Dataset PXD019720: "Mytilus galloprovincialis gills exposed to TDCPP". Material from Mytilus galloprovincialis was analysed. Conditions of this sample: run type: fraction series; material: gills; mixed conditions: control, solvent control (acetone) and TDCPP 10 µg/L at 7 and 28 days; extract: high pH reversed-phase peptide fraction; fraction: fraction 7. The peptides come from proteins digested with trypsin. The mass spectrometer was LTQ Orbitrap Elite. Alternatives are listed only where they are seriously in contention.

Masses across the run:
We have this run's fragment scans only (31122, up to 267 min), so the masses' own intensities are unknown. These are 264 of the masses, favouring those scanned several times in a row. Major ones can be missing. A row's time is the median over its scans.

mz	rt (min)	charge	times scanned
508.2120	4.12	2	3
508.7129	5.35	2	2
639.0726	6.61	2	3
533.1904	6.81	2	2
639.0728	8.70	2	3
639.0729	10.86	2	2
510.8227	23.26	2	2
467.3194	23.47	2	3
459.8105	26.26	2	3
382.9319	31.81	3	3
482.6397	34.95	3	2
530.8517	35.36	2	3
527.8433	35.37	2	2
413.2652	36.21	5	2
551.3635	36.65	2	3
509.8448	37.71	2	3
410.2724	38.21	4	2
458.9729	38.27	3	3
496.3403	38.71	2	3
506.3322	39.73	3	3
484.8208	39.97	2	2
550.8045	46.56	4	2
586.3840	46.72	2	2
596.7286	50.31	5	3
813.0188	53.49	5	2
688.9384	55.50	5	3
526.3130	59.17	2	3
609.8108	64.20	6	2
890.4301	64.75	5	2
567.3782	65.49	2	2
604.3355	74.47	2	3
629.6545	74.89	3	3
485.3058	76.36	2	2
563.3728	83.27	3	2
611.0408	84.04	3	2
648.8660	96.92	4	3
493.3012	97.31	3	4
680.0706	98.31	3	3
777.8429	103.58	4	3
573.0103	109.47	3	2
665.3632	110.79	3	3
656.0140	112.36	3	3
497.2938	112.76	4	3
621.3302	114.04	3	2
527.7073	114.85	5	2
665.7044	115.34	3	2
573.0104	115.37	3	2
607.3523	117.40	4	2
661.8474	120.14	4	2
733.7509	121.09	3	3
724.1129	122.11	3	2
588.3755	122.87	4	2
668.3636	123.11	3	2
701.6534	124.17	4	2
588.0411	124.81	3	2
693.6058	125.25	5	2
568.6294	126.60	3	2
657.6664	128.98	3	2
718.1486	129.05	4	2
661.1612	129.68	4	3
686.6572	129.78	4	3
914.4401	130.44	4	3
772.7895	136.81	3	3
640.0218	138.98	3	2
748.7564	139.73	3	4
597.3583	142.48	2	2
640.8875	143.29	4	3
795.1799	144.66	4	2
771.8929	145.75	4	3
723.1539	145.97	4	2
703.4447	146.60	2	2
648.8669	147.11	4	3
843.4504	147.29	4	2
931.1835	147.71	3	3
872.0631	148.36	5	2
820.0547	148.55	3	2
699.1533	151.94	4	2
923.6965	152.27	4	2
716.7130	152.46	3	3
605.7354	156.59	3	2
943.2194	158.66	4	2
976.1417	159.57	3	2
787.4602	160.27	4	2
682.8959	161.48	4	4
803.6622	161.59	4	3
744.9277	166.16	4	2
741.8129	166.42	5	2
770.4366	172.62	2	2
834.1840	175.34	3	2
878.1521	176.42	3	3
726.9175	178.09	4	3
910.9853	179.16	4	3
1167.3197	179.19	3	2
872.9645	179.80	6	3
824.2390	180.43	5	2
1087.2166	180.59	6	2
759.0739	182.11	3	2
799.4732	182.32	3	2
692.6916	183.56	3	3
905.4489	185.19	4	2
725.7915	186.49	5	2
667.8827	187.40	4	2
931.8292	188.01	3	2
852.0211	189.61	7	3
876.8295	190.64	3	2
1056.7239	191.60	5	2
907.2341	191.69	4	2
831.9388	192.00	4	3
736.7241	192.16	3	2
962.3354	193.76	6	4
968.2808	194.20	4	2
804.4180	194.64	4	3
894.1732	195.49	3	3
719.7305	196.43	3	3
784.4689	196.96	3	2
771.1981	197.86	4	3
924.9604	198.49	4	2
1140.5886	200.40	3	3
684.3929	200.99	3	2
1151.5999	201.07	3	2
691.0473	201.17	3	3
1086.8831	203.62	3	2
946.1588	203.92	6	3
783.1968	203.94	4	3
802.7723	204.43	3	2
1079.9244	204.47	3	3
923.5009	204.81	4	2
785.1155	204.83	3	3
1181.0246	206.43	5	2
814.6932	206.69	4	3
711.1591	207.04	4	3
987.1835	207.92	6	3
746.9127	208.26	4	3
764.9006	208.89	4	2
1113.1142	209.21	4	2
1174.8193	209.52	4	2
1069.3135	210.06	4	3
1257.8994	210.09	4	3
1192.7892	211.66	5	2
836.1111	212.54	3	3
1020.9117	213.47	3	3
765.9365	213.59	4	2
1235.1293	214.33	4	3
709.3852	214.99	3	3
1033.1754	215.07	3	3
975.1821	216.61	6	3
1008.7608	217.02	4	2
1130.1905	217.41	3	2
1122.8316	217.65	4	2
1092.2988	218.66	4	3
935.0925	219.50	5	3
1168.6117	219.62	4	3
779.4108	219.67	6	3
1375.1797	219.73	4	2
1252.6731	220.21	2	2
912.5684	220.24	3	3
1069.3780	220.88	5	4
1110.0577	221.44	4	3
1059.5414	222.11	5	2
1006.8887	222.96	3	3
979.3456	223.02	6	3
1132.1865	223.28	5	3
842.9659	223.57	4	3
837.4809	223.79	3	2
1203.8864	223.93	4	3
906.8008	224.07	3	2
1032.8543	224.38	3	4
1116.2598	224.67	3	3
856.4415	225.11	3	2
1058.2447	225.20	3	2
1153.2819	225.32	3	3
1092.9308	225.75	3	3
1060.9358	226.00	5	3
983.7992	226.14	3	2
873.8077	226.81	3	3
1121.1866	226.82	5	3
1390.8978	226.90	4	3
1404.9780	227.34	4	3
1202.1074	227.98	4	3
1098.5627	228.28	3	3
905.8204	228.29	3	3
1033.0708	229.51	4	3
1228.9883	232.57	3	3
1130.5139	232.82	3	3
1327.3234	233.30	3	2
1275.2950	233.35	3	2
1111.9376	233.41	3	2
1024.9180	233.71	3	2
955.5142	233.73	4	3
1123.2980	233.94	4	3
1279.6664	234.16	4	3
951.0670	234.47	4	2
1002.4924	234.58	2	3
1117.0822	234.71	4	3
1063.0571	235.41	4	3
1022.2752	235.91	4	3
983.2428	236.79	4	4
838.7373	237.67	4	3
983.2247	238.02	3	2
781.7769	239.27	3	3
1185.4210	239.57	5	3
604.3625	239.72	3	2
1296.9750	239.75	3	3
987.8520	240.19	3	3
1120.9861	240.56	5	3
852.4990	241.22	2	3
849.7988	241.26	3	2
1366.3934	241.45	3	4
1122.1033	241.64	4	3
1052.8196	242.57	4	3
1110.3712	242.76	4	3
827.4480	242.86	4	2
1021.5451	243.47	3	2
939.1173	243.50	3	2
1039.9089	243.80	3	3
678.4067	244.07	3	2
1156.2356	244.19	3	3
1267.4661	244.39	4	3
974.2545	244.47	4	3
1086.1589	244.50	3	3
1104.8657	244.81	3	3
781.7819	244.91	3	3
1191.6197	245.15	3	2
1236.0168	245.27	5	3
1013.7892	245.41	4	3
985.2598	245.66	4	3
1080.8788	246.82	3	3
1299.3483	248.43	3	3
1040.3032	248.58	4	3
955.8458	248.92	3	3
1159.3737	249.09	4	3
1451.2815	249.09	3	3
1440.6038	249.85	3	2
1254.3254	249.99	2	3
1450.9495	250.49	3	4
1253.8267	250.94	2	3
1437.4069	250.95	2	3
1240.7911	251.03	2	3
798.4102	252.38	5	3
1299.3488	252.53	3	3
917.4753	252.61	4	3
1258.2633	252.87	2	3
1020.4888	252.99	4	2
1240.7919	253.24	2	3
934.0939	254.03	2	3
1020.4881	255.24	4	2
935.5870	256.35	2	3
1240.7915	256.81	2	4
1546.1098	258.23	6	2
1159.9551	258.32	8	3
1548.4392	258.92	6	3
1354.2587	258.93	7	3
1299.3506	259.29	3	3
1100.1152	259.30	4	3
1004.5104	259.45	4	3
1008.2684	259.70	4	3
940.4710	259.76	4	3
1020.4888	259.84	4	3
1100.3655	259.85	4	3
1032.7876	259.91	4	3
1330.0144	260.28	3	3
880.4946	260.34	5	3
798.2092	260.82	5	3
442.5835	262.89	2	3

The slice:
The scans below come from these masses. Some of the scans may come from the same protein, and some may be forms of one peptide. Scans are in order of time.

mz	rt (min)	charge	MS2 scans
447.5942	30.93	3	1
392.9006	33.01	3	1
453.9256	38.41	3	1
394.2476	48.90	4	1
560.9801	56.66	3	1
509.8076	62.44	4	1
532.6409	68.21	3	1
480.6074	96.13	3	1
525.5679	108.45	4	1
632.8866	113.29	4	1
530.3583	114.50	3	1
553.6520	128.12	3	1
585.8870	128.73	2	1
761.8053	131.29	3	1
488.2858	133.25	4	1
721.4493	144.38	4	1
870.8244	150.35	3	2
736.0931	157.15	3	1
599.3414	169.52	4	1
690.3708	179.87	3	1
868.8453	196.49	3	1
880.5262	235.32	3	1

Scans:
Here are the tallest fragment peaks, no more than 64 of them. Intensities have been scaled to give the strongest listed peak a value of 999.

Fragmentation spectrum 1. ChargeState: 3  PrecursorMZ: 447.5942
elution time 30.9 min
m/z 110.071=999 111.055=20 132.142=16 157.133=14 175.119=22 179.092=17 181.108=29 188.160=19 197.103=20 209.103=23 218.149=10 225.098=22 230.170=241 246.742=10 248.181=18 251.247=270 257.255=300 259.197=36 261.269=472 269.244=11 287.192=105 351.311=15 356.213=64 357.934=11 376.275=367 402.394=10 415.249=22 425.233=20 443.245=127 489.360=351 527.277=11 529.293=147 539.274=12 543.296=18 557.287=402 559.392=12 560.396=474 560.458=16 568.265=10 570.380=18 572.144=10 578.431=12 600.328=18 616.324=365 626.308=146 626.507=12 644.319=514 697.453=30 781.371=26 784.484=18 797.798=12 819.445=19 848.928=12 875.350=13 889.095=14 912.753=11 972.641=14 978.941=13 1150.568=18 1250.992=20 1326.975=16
Fragment ions:
ion	m/z
immonium H	110.071
b(5)	644.319
y(3)	560.396
b(4)	557.287
y(1)	376.275
a(5)	616.324
y(2)	489.360
tag ion	230.170
a(4)	529.293
b(5)-H2O	626.308
b(3)	443.245
b(1)	287.192
b(2)	356.213
a(1)	259.197
y(4)	697.453
internal HA-CO	181.108
b(6)	781.371
internal HA	209.103
a(3)	415.249
internal SH	225.098
b(3)-H2O	425.233
internal SH-CO	197.103
y(5)	784.484
b(4)-H2O	539.274
Assignment: (+229.16)-GS(-18.01)SNSHAIK(+229.16)
Probability correct: 75%
Alternatives: (+229.16)-GSS(-18.01)NSHAIK(+229.16) 15%
Positional isomers that this scan does not fully resolve.

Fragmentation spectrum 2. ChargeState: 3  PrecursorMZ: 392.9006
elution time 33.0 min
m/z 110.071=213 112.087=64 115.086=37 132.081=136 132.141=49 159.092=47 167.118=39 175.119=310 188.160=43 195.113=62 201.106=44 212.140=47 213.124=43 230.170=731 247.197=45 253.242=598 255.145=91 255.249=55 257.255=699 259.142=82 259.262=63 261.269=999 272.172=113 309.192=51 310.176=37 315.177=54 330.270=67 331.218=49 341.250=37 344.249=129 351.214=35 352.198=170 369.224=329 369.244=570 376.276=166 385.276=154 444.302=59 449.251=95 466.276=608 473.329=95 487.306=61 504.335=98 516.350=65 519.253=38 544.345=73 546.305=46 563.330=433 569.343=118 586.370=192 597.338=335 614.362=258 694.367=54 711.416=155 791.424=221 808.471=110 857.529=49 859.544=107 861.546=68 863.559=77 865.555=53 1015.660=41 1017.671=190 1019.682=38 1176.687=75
Fragment ions:
ion	m/z
tag ion	230.170
y(4)	466.276
y(5)	563.330
b(3)-NH3	597.338
y(3)	369.224
y(1)	175.119
b(3)	614.362
y(7)	791.424
a(3)	586.370
y(3)-NH3	352.198
b(4)	711.416
y(2)	272.172
b(5)	808.471
y(4)-NH3	449.251
y(2)-NH3	255.145
parent	1176.687
immonium R-NH3	112.087
y(6)	694.367
y(5)-NH3	546.305
y(3)-H2O	351.214
Assignment: (+229.16)-RPMPPPPR
Probability correct: 99%
Alternatives: -

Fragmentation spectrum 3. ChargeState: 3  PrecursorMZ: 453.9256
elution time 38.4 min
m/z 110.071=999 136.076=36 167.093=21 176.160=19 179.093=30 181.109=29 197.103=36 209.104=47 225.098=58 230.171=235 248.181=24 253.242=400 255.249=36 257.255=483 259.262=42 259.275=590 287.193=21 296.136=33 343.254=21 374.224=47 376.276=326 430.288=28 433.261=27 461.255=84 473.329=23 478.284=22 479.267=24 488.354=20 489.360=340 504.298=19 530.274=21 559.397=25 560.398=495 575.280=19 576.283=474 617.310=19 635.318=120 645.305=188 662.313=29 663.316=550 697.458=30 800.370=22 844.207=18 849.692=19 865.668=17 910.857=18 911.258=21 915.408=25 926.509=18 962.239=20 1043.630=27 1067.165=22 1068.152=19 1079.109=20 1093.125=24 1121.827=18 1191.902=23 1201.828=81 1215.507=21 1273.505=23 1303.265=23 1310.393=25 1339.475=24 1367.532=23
Fragment ions:
ion	m/z
immonium H	110.071
b(5)	663.316
y(3)	560.398
b(4)	576.283
y(2)	489.360
y(1)	376.276
tag ion	230.171
b(5)-H2O	645.305
a(5)	635.318
b(3)	461.255
internal SH	225.098
internal HA	209.104
b(2)	374.224
internal SH-CO	197.103
internal SHA	296.136
y(4)	697.458
internal HA-CO	181.109
a(3)	433.261
b(6)	800.370
b(1)	287.193
Assignment: (+229.16)-GSSN(+0.98)SHAIK(+229.16)
Probability correct: 99%
Alternatives: -

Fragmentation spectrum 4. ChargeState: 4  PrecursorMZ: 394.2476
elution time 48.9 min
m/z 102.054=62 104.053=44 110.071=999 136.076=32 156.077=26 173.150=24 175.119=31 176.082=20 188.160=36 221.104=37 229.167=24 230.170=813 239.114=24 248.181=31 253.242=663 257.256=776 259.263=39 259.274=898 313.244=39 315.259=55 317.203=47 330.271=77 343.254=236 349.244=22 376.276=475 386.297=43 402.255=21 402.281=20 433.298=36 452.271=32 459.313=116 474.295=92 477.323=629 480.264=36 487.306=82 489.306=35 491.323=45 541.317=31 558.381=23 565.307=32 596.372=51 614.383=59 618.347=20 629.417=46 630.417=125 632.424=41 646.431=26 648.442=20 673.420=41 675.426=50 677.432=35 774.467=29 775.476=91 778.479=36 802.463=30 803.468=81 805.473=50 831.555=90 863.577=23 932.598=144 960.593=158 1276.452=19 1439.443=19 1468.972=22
Fragment ions:
ion	m/z
immonium H	110.071
tag ion	230.170
y(2)	477.323
y(1)	376.276
b(1)	343.254
b(4)	960.593
a(4)	932.598
y(2)-H2O	459.313
b(2)	474.295
b(3)	831.555
immonium E	102.054
y(3)	614.383
a(1)	315.259
y(3)-H2O	596.372
immonium M	104.053
internal MK(+229.16)E	618.347
Assignment: (+229.16)-LMK(+229.16)EHTK(+229.16)
Probability correct: 98%
Alternatives: -

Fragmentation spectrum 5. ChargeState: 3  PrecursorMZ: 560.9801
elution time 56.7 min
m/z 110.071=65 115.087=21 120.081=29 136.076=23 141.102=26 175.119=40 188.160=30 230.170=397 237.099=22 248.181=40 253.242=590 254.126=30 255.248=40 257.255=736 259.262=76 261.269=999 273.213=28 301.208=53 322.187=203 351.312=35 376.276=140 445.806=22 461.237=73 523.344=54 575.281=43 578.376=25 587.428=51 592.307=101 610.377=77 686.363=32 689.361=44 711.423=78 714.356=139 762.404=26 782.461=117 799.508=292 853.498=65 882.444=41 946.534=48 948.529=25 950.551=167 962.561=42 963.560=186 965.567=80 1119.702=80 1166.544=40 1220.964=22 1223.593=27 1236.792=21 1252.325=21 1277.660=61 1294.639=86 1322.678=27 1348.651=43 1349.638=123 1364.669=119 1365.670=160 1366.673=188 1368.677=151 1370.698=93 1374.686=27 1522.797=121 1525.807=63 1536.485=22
Fragment ions:
ion	m/z
tag ion	230.170
y(7)	950.551
y(1)	376.276
b(4)-NH3	714.356
y(5)	782.461
y(4)	711.423
y(3)	610.377
b(2)	461.237
y(6)	853.498
y(2)	523.344
b(1)	301.208
b(3)	575.281
b(6)-NH3	882.444
immonium F	120.081
a(1)	273.213
Assignment: (+229.16)-AC(+57.02)NRPAATSFK(+229.16)
Probability correct: 99%
Alternatives: -

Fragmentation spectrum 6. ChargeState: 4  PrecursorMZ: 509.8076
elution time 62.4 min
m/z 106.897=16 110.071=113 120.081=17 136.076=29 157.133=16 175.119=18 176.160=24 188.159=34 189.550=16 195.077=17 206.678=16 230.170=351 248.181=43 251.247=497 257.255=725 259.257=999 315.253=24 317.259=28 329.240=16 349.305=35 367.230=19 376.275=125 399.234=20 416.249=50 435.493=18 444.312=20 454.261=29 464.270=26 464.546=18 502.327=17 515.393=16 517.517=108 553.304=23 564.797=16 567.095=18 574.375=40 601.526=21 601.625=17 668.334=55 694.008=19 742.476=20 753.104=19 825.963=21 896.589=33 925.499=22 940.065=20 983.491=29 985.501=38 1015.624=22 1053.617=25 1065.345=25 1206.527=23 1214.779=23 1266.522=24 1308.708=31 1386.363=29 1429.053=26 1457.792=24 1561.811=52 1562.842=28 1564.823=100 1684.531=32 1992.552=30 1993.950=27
Fragment ions:
ion	m/z
tag ion	230.170
y(1)	376.275
immonium H	110.071
b(3)	668.334
b(1)	416.249
y(3)	896.589
immonium Y	136.076
b(2)	553.304
Assignment: (+229.16)-WHDK(+229.16)DYK(+229.16)K(+229.16)
Probability correct: 90%
Alternatives: -

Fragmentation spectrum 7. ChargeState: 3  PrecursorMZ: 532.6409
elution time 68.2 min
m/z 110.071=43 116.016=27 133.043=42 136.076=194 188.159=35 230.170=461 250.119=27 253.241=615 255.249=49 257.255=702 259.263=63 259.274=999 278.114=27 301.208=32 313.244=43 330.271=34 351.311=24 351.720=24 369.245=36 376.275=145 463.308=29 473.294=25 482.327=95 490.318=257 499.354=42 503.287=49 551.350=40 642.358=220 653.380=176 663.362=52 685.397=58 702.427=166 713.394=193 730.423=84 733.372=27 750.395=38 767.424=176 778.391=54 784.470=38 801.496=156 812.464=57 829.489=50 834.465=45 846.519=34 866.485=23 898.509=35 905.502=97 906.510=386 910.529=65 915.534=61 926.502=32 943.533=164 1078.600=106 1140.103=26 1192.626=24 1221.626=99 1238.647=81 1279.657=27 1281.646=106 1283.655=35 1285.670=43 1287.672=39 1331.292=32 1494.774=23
Fragment ions:
ion	m/z
tag ion	230.170
y(2)	490.318
b(3)-NH3	642.358
immonium Y	136.076
b(4)-NH3	713.394
y(4)	767.424
y(3)	653.380
a(4)	702.427
b(6)	943.533
a(5)	801.496
y(1)	376.275
b(2)-NH3	482.327
b(4)	730.423
a(6)	915.534
b(5)-NH3	812.464
b(5)	829.489
immonium C(cam)	133.043
b(2)	499.354
y(4)-NH3	750.395
b(6)-NH3	926.502
y(2)-NH3	473.294
y(5)	866.485
Assignment: (+229.16)-RLC(+57.02)AVNYNK(+229.16)
Probability correct: 99%
Alternatives: -

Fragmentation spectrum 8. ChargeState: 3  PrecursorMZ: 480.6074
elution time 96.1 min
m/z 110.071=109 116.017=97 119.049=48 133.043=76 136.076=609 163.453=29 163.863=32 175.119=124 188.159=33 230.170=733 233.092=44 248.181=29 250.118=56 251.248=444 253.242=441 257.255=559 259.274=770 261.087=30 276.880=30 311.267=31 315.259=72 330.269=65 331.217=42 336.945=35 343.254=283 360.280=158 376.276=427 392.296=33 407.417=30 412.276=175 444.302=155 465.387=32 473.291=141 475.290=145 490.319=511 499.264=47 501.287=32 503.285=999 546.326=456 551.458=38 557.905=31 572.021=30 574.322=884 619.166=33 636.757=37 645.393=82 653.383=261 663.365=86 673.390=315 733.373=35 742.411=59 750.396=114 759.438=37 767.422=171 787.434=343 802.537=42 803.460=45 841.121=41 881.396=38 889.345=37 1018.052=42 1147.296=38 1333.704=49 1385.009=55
Relative to scan 7, this peptide measures about 156.10 Da lighter. Shared peaks include that scan's y(1), y(2), y(3) and y(4). Moved by the same mass: that scan's b(2) to 343.254 (b(1) here), b(4) to 574.322 (b(3) here), b(5) to 673.390 (b(4) here), b(6) to 787.434 (b(5) here).
Fragment ions:
ion	m/z
b(2)	503.285
b(3)	574.322
tag ion	230.170
immonium Y	136.076
y(2)	490.319
a(3)	546.326
y(1)	376.276
b(5)	787.434
b(4)	673.390
b(1)	343.254
y(3)	653.383
y(4)	767.422
a(2)	475.290
y(2)-NH3	473.291
y(4)-NH3	750.396
a(4)	645.393
immonium C(cam)	133.043
a(1)	315.259
a(5)	759.438
Assignment: (+229.16)-LC(+57.02)AVNYNK(+229.16)
Probability correct: 99%
Alternatives: -

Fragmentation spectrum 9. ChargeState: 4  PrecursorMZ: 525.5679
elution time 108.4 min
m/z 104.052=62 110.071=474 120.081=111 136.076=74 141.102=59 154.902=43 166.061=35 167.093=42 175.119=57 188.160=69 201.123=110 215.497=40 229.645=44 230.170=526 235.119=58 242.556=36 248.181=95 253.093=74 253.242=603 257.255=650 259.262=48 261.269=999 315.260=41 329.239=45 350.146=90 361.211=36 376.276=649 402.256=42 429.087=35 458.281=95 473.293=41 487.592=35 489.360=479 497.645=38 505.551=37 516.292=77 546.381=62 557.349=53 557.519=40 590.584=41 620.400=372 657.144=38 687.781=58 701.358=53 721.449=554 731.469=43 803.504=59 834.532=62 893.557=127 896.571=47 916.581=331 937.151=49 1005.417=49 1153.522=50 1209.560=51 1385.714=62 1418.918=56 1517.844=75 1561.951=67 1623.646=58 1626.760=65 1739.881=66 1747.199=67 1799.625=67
Fragment ions:
ion	m/z
y(1)	376.276
y(4)	721.449
tag ion	230.170
y(2)	489.360
immonium H	110.071
y(3)	620.400
b(4)	916.581
internal PHD	350.146
y(5)	834.532
immonium M	104.052
b(3)	803.504
b(3)++	402.256
Assignment: (+229.16)-K(+229.16)SELPHDITMIK(+229.16)
Probability correct: 99%
Alternatives: -

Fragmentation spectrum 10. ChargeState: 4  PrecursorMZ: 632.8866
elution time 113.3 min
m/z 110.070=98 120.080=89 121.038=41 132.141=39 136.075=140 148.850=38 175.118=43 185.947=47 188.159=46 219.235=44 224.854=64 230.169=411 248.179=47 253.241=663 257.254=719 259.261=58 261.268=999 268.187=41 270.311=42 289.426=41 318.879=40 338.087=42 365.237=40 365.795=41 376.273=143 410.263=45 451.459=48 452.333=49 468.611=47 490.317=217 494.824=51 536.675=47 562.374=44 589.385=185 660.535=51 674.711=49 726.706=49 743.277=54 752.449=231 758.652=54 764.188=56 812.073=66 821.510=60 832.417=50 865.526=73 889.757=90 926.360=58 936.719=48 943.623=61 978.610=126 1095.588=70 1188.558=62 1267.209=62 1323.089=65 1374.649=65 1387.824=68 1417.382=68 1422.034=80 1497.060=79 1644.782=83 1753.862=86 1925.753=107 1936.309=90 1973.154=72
Fragment ions:
ion	m/z
tag ion	230.169
y(4)	752.449
y(2)	490.317
y(3)	589.385
y(1)	376.273
immonium Y	136.075
y(6)	978.610
b(3)	865.526
a(1)	365.237
Assignment: (+229.16)-YK(+229.16)DNDK(+229.16)VILYVNK(+229.16)
Probability correct: 99%
Alternatives: -

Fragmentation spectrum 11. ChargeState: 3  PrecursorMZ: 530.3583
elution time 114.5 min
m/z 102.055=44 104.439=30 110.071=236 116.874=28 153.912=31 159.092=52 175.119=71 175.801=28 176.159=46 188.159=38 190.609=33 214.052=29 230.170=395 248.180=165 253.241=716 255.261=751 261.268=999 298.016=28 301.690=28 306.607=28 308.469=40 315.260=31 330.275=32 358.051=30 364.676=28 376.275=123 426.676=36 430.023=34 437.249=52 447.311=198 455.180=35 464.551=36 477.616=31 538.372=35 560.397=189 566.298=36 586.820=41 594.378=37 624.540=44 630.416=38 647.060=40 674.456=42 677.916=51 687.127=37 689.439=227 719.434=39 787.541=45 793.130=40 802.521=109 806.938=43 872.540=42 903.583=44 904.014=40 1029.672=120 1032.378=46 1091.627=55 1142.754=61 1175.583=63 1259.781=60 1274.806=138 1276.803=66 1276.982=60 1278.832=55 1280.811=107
Fragment ions:
ion	m/z
tag ion	230.170
y(4)	689.439
y(2)	447.311
y(3)	560.397
y(1)	376.275
b(5)	1029.672
y(5)	802.521
b(6)	1142.754
b(3)	787.541
immonium E	102.055
b(2)	674.456
Assignment: (+229.16)-K(+229.16)SLIELAK(+229.16)
Probability correct: 99%
Alternatives: -

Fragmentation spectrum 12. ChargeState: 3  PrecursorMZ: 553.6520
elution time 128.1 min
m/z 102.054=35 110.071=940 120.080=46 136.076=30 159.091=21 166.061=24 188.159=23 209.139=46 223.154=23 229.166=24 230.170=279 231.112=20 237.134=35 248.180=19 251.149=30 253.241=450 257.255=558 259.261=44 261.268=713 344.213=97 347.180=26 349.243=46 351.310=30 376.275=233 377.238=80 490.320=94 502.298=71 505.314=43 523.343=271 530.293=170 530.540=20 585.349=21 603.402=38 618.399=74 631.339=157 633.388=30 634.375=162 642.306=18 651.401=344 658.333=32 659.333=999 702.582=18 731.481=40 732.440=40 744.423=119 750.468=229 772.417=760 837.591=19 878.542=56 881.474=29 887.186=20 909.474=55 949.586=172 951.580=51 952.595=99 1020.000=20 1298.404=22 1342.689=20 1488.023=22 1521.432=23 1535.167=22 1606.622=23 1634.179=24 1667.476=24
Fragment ions:
ion	m/z
b(3)	659.333
immonium H	110.071
b(4)	772.417
y(3)	651.401
tag ion	230.170
y(2)	523.343
y(1)	376.275
y(4)	750.468
b(2)	530.293
y(3)-NH3	634.375
a(3)	631.339
a(4)	744.423
b(1)	344.213
a(2)	502.298
b(5)	909.474
immonium F	120.080
internal HV-CO	209.139
immonium E	102.054
internal HV	237.134
y(3)-H2O	633.388
internal LH	251.149
internal LH-CO	223.154
immonium W	159.091
b(3)-NH3	642.306
Assignment: (+229.16)-NWELHVQFK(+229.16)
Probability correct: 99%
Alternatives: -

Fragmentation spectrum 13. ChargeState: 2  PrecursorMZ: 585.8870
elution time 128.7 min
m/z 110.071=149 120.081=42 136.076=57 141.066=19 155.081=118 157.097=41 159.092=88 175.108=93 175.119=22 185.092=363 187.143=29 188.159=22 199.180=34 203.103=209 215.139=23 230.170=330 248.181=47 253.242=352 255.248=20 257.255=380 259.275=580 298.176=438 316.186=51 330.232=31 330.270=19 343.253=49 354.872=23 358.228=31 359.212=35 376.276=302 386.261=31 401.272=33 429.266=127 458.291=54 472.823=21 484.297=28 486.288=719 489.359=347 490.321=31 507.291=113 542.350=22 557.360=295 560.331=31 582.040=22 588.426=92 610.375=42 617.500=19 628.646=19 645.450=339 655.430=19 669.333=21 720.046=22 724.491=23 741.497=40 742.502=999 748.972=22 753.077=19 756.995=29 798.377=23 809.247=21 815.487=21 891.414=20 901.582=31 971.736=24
Fragment ions:
ion	m/z
y(5)	742.502
b(3)-H2O	298.176
b(2)-H2O	185.092
y(2)	489.359
y(4)	645.450
tag ion	230.170
y(1)	376.276
b(2)	203.103
b(4)	429.266
internal PG	155.081
a(2)	175.108
y(3)	588.426
b(3)	316.186
internal GV	157.097
internal TL-CO	187.143
internal TL	215.139
Assignment: TTLLPGVLK(+229.16)
Probability correct: 99%
Alternatives: -

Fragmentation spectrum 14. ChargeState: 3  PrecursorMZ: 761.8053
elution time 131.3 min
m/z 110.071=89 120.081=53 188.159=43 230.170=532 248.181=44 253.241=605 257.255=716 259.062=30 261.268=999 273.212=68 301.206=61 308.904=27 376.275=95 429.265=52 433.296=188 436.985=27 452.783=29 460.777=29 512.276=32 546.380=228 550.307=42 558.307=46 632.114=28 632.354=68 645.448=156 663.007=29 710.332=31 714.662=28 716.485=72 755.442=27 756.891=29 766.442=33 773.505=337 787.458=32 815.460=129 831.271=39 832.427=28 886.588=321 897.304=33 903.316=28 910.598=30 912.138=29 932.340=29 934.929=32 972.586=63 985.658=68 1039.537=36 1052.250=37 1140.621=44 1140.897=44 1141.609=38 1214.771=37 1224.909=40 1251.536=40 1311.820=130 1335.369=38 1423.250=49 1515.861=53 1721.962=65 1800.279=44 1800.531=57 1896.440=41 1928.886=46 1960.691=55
Fragment ions:
ion	m/z
tag ion	230.170
y(6)	773.505
y(7)	886.588
y(3)	546.380
y(2)	433.296
y(4)	645.448
y(11)	1311.820
y(1)	376.275
y(5)	716.485
a(1)	273.212
y(8)	985.658
b(5)	972.586
b(1)	301.206
b(2)	429.265
b(3)	558.307
y(10)	1214.771
Assignment: (+229.16)-AQEGK(+229.16)PTQVLGAVIGK(+229.16)
Probability correct: 99%
Alternatives: -

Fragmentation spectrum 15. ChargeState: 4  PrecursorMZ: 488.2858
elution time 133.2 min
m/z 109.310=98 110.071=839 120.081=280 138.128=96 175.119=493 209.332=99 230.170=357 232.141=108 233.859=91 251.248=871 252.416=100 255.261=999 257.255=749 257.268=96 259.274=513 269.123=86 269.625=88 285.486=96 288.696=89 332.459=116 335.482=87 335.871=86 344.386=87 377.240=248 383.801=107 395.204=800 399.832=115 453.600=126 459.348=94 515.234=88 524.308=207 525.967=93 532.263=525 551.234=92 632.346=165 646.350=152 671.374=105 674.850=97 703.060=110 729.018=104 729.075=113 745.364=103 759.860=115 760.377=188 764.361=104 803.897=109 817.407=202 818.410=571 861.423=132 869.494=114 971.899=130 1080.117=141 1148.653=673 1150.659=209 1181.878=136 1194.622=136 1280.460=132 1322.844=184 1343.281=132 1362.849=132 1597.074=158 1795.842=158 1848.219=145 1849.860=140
Fragment ions:
ion	m/z
immonium H	110.071
y(3)	395.204
y(4)	532.263
y(1)	175.119
tag ion	230.170
immonium F	120.081
b(1)	377.240
y(6)	760.377
y(7)	861.423
y(2)	232.141
y(4)-NH3	515.234
Assignment: (+229.16)-FLK(+229.16)ELTDIHYGR
Probability correct: 99%
Alternatives: -

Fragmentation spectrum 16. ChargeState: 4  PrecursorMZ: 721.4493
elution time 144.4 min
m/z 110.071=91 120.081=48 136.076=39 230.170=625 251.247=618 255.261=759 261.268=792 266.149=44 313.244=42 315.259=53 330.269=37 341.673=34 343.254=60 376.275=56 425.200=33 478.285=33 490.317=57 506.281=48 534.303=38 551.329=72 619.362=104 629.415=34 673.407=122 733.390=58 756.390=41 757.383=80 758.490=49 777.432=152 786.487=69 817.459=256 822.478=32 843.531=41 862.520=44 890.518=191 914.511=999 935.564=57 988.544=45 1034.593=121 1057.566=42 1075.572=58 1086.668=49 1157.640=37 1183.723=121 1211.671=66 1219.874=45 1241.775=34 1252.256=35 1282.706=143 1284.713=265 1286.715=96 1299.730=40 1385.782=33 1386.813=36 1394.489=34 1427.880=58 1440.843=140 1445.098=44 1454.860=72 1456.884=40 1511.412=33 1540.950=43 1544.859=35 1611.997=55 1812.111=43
Fragment ions:
ion	m/z
y(6)	914.511
tag ion	230.170
y(5)	817.459
y(3)	619.362
b(1)	343.254
b(9)	1427.880
y(2)	490.317
y(1)	376.275
b(11)	1611.997
a(1)	315.259
b(10)	1540.950
internal SLAK(+229.16)	629.415
b(7)	1241.775
internal PPTE	425.200
Assignment: (+229.16)-LGK(+229.16)LEIEVSLAK(+229.16)PPTENK(+229.16)
Probability correct: 99%
Alternatives: -

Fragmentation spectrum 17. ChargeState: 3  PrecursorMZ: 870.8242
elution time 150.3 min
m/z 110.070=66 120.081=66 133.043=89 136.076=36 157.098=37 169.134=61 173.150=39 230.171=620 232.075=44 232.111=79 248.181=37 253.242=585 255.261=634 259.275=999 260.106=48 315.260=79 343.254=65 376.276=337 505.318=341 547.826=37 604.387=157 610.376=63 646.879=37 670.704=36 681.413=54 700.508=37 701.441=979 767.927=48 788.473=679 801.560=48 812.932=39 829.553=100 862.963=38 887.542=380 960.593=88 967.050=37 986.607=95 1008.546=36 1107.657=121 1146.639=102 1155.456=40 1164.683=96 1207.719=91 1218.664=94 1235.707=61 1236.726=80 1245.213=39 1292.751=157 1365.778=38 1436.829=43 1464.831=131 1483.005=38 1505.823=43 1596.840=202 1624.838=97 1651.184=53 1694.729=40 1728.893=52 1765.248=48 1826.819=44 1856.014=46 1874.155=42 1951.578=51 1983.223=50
Fragment ions:
ion	m/z
y(4)	701.441
y(5)	788.473
tag ion	230.171
y(6)	887.542
y(2)	505.318
y(1)	376.276
y(3)	604.387
b(8)	1292.751
b(10)	1464.831
b(5)	1107.657
y(8)	1146.639
b(3)	829.553
b(11)	1624.838
b(6)	1164.683
y(7)	986.607
a(7)	1207.719
immonium C(cam)	133.043
b(4)	960.593
a(1)	315.260
internal C(+57.02)V-CO	232.111
immonium F	120.081
b(1)	343.254
b(7)	1235.707
a(3)	801.560
internal C(+57.02)V	260.106
internal AC(+57.02)	232.075
a(10)	1436.829
b(11)++	812.932
b(8)++	646.879
b(2)	700.508
Assignment: (+229.16)-LK(+229.16)EMFGAGTAC(+57.02)VVSPVEK(+229.16)
Probability correct: 99%
Alternatives: -

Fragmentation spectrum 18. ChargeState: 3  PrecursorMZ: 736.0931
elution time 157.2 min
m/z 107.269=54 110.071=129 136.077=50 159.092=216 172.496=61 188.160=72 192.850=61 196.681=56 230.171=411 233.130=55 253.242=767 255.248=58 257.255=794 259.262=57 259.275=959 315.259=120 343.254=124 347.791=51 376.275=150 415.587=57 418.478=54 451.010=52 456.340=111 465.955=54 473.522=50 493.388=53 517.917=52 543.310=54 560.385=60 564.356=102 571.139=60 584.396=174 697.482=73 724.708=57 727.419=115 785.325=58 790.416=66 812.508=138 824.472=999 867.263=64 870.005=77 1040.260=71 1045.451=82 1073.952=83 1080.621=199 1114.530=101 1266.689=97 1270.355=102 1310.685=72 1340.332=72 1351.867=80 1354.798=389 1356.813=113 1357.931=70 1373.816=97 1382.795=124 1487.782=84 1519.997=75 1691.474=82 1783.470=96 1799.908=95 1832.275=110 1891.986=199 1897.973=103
Fragment ions:
ion	m/z
y(5)	824.472
tag ion	230.171
a(9)	1354.798
immonium W	159.092
b(7)-NH3	1080.621
b(3)	584.396
y(1)	376.275
b(5)	812.508
b(9)	1382.795
b(1)	343.254
a(1)	315.259
y(4)	727.419
b(2)	456.340
y(3)	564.356
b(4)	697.482
immonium Y	136.077
Assignment: (+229.16)-LLQIDREWVPYSTK(+229.16)
Probability correct: 99%
Alternatives: -

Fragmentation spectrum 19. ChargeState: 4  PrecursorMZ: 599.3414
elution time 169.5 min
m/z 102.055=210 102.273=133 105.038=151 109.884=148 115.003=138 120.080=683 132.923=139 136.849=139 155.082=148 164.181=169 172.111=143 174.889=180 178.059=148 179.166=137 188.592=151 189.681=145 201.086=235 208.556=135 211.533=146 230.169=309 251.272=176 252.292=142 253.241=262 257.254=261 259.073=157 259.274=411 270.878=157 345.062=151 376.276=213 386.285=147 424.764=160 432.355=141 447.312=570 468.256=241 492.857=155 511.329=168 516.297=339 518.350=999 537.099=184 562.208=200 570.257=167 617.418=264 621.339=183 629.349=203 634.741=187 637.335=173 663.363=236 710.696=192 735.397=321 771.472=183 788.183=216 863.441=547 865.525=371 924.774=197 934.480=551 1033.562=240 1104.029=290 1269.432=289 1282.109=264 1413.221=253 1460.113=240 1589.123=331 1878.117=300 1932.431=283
Fragment ions:
ion	m/z
y(3)	518.350
immonium F	120.080
y(2)	447.312
b(7)	934.480
b(6)	863.441
y(6)	865.525
b(3)	516.297
tag ion	230.169
y(4)	617.418
b(8)	1033.562
b(4)	663.363
y(1)	376.276
immonium E	102.055
Assignment: (+229.16)-GQTFAEAVTQPGITFVAAK(+229.16)
Probability correct: 99%
Alternatives: -

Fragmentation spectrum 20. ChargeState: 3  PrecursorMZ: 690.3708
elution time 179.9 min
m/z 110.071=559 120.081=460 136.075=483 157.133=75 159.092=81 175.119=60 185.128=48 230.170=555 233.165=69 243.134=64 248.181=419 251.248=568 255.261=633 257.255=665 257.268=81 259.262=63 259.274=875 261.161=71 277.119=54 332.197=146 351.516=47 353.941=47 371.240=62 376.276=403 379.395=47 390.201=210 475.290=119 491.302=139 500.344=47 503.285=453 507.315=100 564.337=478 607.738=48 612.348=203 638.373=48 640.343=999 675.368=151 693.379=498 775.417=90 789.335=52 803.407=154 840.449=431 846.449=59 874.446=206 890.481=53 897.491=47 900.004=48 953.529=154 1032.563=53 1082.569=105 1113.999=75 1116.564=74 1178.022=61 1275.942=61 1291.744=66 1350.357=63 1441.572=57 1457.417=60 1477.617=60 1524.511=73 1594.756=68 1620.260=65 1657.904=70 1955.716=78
Fragment ions:
ion	m/z
b(3)	640.343
immonium H	110.071
tag ion	230.170
y(4)	693.379
immonium Y	136.075
y(3)	564.337
immonium F	120.081
b(2)	503.285
y(5)	840.449
y(1)	376.276
b(1)	390.201
b(5)	874.446
a(3)	612.348
b(4)	803.407
y(6)	953.529
y(4)-H2O	675.368
a(2)	475.290
y(7)	1082.569
y(2)	507.315
a(4)	775.417
internal AI-CO	157.133
b(7)	1116.564
internal LF	261.161
internal LF-CO	233.165
internal IE	243.134
a(5)	846.449
internal FE	277.119
internal AI	185.128
Assignment: (+229.16)-C(+57.02)LHYAIELFEGMK(+229.16)
Probability correct: 99%
Alternatives: -

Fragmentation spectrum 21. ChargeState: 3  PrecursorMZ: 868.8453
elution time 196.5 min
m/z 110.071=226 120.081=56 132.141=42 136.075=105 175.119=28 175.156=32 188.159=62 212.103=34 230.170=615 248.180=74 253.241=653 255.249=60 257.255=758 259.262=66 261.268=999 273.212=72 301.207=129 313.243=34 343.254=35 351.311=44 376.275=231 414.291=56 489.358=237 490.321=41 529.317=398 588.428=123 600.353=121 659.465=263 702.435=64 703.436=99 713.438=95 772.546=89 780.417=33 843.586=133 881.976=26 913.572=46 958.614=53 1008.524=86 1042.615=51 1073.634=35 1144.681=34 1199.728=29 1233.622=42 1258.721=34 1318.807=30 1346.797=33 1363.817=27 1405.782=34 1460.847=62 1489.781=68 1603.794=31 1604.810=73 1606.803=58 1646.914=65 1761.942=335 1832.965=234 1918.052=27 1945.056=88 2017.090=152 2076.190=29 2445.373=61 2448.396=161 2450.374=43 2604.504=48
Fragment ions:
ion	m/z
tag ion	230.170
b(3)	529.317
b(12)	1761.942
y(4)	659.465
y(2)	489.358
b(13)	1832.965
y(1)	376.275
b(15)	2017.090
y(6)	843.586
b(1)	301.207
y(3)	588.428
b(4)	600.353
b(5)	713.438
y(5)	772.546
a(1)	273.212
b(11)	1646.914
b(9)	1460.847
b(2)	414.291
immonium F	120.081
y(7)	958.614
parent	2604.504
y(8)	1073.634
y(10)	1258.721
y(9)	1144.681
y(11)	1405.782
b(8)	1346.797
a(8)	1318.807
b(7)	1199.728
y(15)	2076.190
Assignment: (+229.16)-ALDALK(+229.16)EFNADDAIAVLK(+229.16)
Probability correct: 99%
Alternatives: -

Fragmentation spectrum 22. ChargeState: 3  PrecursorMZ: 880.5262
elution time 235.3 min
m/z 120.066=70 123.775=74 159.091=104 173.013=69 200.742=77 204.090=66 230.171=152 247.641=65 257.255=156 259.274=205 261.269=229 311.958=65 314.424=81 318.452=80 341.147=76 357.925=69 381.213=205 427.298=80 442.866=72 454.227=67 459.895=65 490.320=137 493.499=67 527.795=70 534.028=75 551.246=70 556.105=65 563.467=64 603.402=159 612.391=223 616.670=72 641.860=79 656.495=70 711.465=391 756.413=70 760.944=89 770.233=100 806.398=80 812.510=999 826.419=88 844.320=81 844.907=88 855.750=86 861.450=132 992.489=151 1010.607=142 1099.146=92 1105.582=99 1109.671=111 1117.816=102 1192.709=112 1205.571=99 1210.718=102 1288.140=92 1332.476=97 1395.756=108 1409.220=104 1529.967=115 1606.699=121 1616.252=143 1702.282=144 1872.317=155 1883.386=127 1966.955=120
Fragment ions:
ion	m/z
b(6)	812.510
b(5)	711.465
b(4)	612.391
y(3)	603.402
tag ion	230.171
b(8)	1010.607
y(2)	490.320
b(10)-H2O	1192.709
b(9)	1109.671
b(10)	1210.718
Assignment: (+229.16)-APLTVTPTVTIQETLELLNK(+229.16)
Probability correct: 90%
Alternatives: -

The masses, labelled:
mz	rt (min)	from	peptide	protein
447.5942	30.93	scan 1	(+229.16)-GS(-18.01)SNSHAIK(+229.16) (site uncertain)	Small subunit ribosomal protein S5e (A0A8B6CES0)
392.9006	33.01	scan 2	(+229.16)-RPMPPPPR	Heterogeneous nuclear ribonucleoprotein R (A0A8B6EPK5)
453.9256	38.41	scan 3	(+229.16)-GSSN(+0.98)SHAIK(+229.16)	Small subunit ribosomal protein S5e (A0A8B6CES0)
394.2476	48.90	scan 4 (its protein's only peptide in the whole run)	(+229.16)-LMK(+229.16)EHTK(+229.16)	Endoplasmic reticulum transmembrane protein (A0A8B6F1A7) (rests on one peptide)
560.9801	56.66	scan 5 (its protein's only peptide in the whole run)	(+229.16)-AC(+57.02)NRPAATSFK(+229.16)	Bifunctional purine biosynthesis protein ATIC (A0A8B6CPA4) (rests on one peptide)
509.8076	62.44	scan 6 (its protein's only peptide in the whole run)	(+229.16)-WHDK(+229.16)DYK(+229.16)K(+229.16)	Small ribosomal subunit protein uS12 (A0A8B6DVT2) (rests on one peptide)
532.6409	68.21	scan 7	(+229.16)-RLC(+57.02)AVNYNK(+229.16)	Phenylalanyl-tRNA synthetase beta chain (A0A8B6DZJ3)
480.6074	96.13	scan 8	(+229.16)-LC(+57.02)AVNYNK(+229.16)	Phenylalanyl-tRNA synthetase beta chain (A0A8B6DZJ3)
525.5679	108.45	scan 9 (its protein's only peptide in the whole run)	(+229.16)-K(+229.16)SELPHDITMIK(+229.16)	Uncharacterized protein (A0A8B6HH42) (rests on one peptide)
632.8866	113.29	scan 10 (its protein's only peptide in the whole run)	(+229.16)-YK(+229.16)DNDK(+229.16)VILYVNK(+229.16)	Transmembrane 9 superfamily member (A0A8B6EG60) (rests on one peptide)
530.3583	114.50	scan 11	(+229.16)-K(+229.16)SLIELAK(+229.16)	Branched-chain-amino-acid aminotransferase (A0A8B6BGF5)
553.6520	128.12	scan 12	(+229.16)-NWELHVQFK(+229.16)	Lectin, mannose-binding 2 (A0A8B6ECB0)
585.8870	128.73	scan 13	TTLLPGVLK(+229.16)	Phenylalanyl-tRNA synthetase beta chain (A0A8B6DZJ3)
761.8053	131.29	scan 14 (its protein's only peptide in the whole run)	(+229.16)-AQEGK(+229.16)PTQVLGAVIGK(+229.16)	COP9 signalosome complex subunit 6 (A0A8B6CPB5) (rests on one peptide)
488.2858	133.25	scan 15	(+229.16)-FLK(+229.16)ELTDIHYGR	Branched-chain-amino-acid aminotransferase (A0A8B6BGF5)
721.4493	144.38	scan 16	(+229.16)-LGK(+229.16)LEIEVSLAK(+229.16)PPTENK(+229.16)	Heterogeneous nuclear ribonucleoprotein R (A0A8B6EPK5)
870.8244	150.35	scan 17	(+229.16)-LK(+229.16)EMFGAGTAC(+57.02)VVSPVEK(+229.16)	Branched-chain-amino-acid aminotransferase (A0A8B6BGF5)
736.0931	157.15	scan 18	(+229.16)-LLQIDREWVPYSTK(+229.16)	Branched-chain-amino-acid aminotransferase (A0A8B6BGF5)
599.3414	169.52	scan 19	(+229.16)-GQTFAEAVTQPGITFVAAK(+229.16)	Cathepsin D (A0A8B6D4C8)
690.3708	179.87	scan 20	(+229.16)-C(+57.02)LHYAIELFEGMK(+229.16)	Branched-chain-amino-acid aminotransferase (A0A8B6BGF5)
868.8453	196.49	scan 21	(+229.16)-ALDALK(+229.16)EFNADDAIAVLK(+229.16)	Heterogeneous nuclear ribonucleoprotein R (A0A8B6EPK5)
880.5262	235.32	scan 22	(+229.16)-APLTVTPTVTIQETLELLNK(+229.16)	Cystathionine beta-synthase (A0A8B6FZ20)

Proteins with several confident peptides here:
- Scans 2, 16 and 21: 3 peptides of Heterogeneous nuclear ribonucleoprotein R (MGAL_10B033442, A0A8B6EPK5). These scans cover residues 58-75, 392-409 and 449-456 of its 605 residues.
- Scans 7, 8 and 13: 3 peptides of Phenylalanyl-tRNA synthetase beta chain (MGAL_10B012203, A0A8B6DZJ3). These scans cover residues 172-180 and 216-224 of its 309 residues.
- Scans 11, 15, 17, 18 and 20: 5 peptides of Branched-chain-amino-acid aminotransferase (MGAL_10B058119, A0A8B6BGF5). These scans cover residues 94-106, 151-164, 298-305, 331-348 and 371-382 of its 392 residues.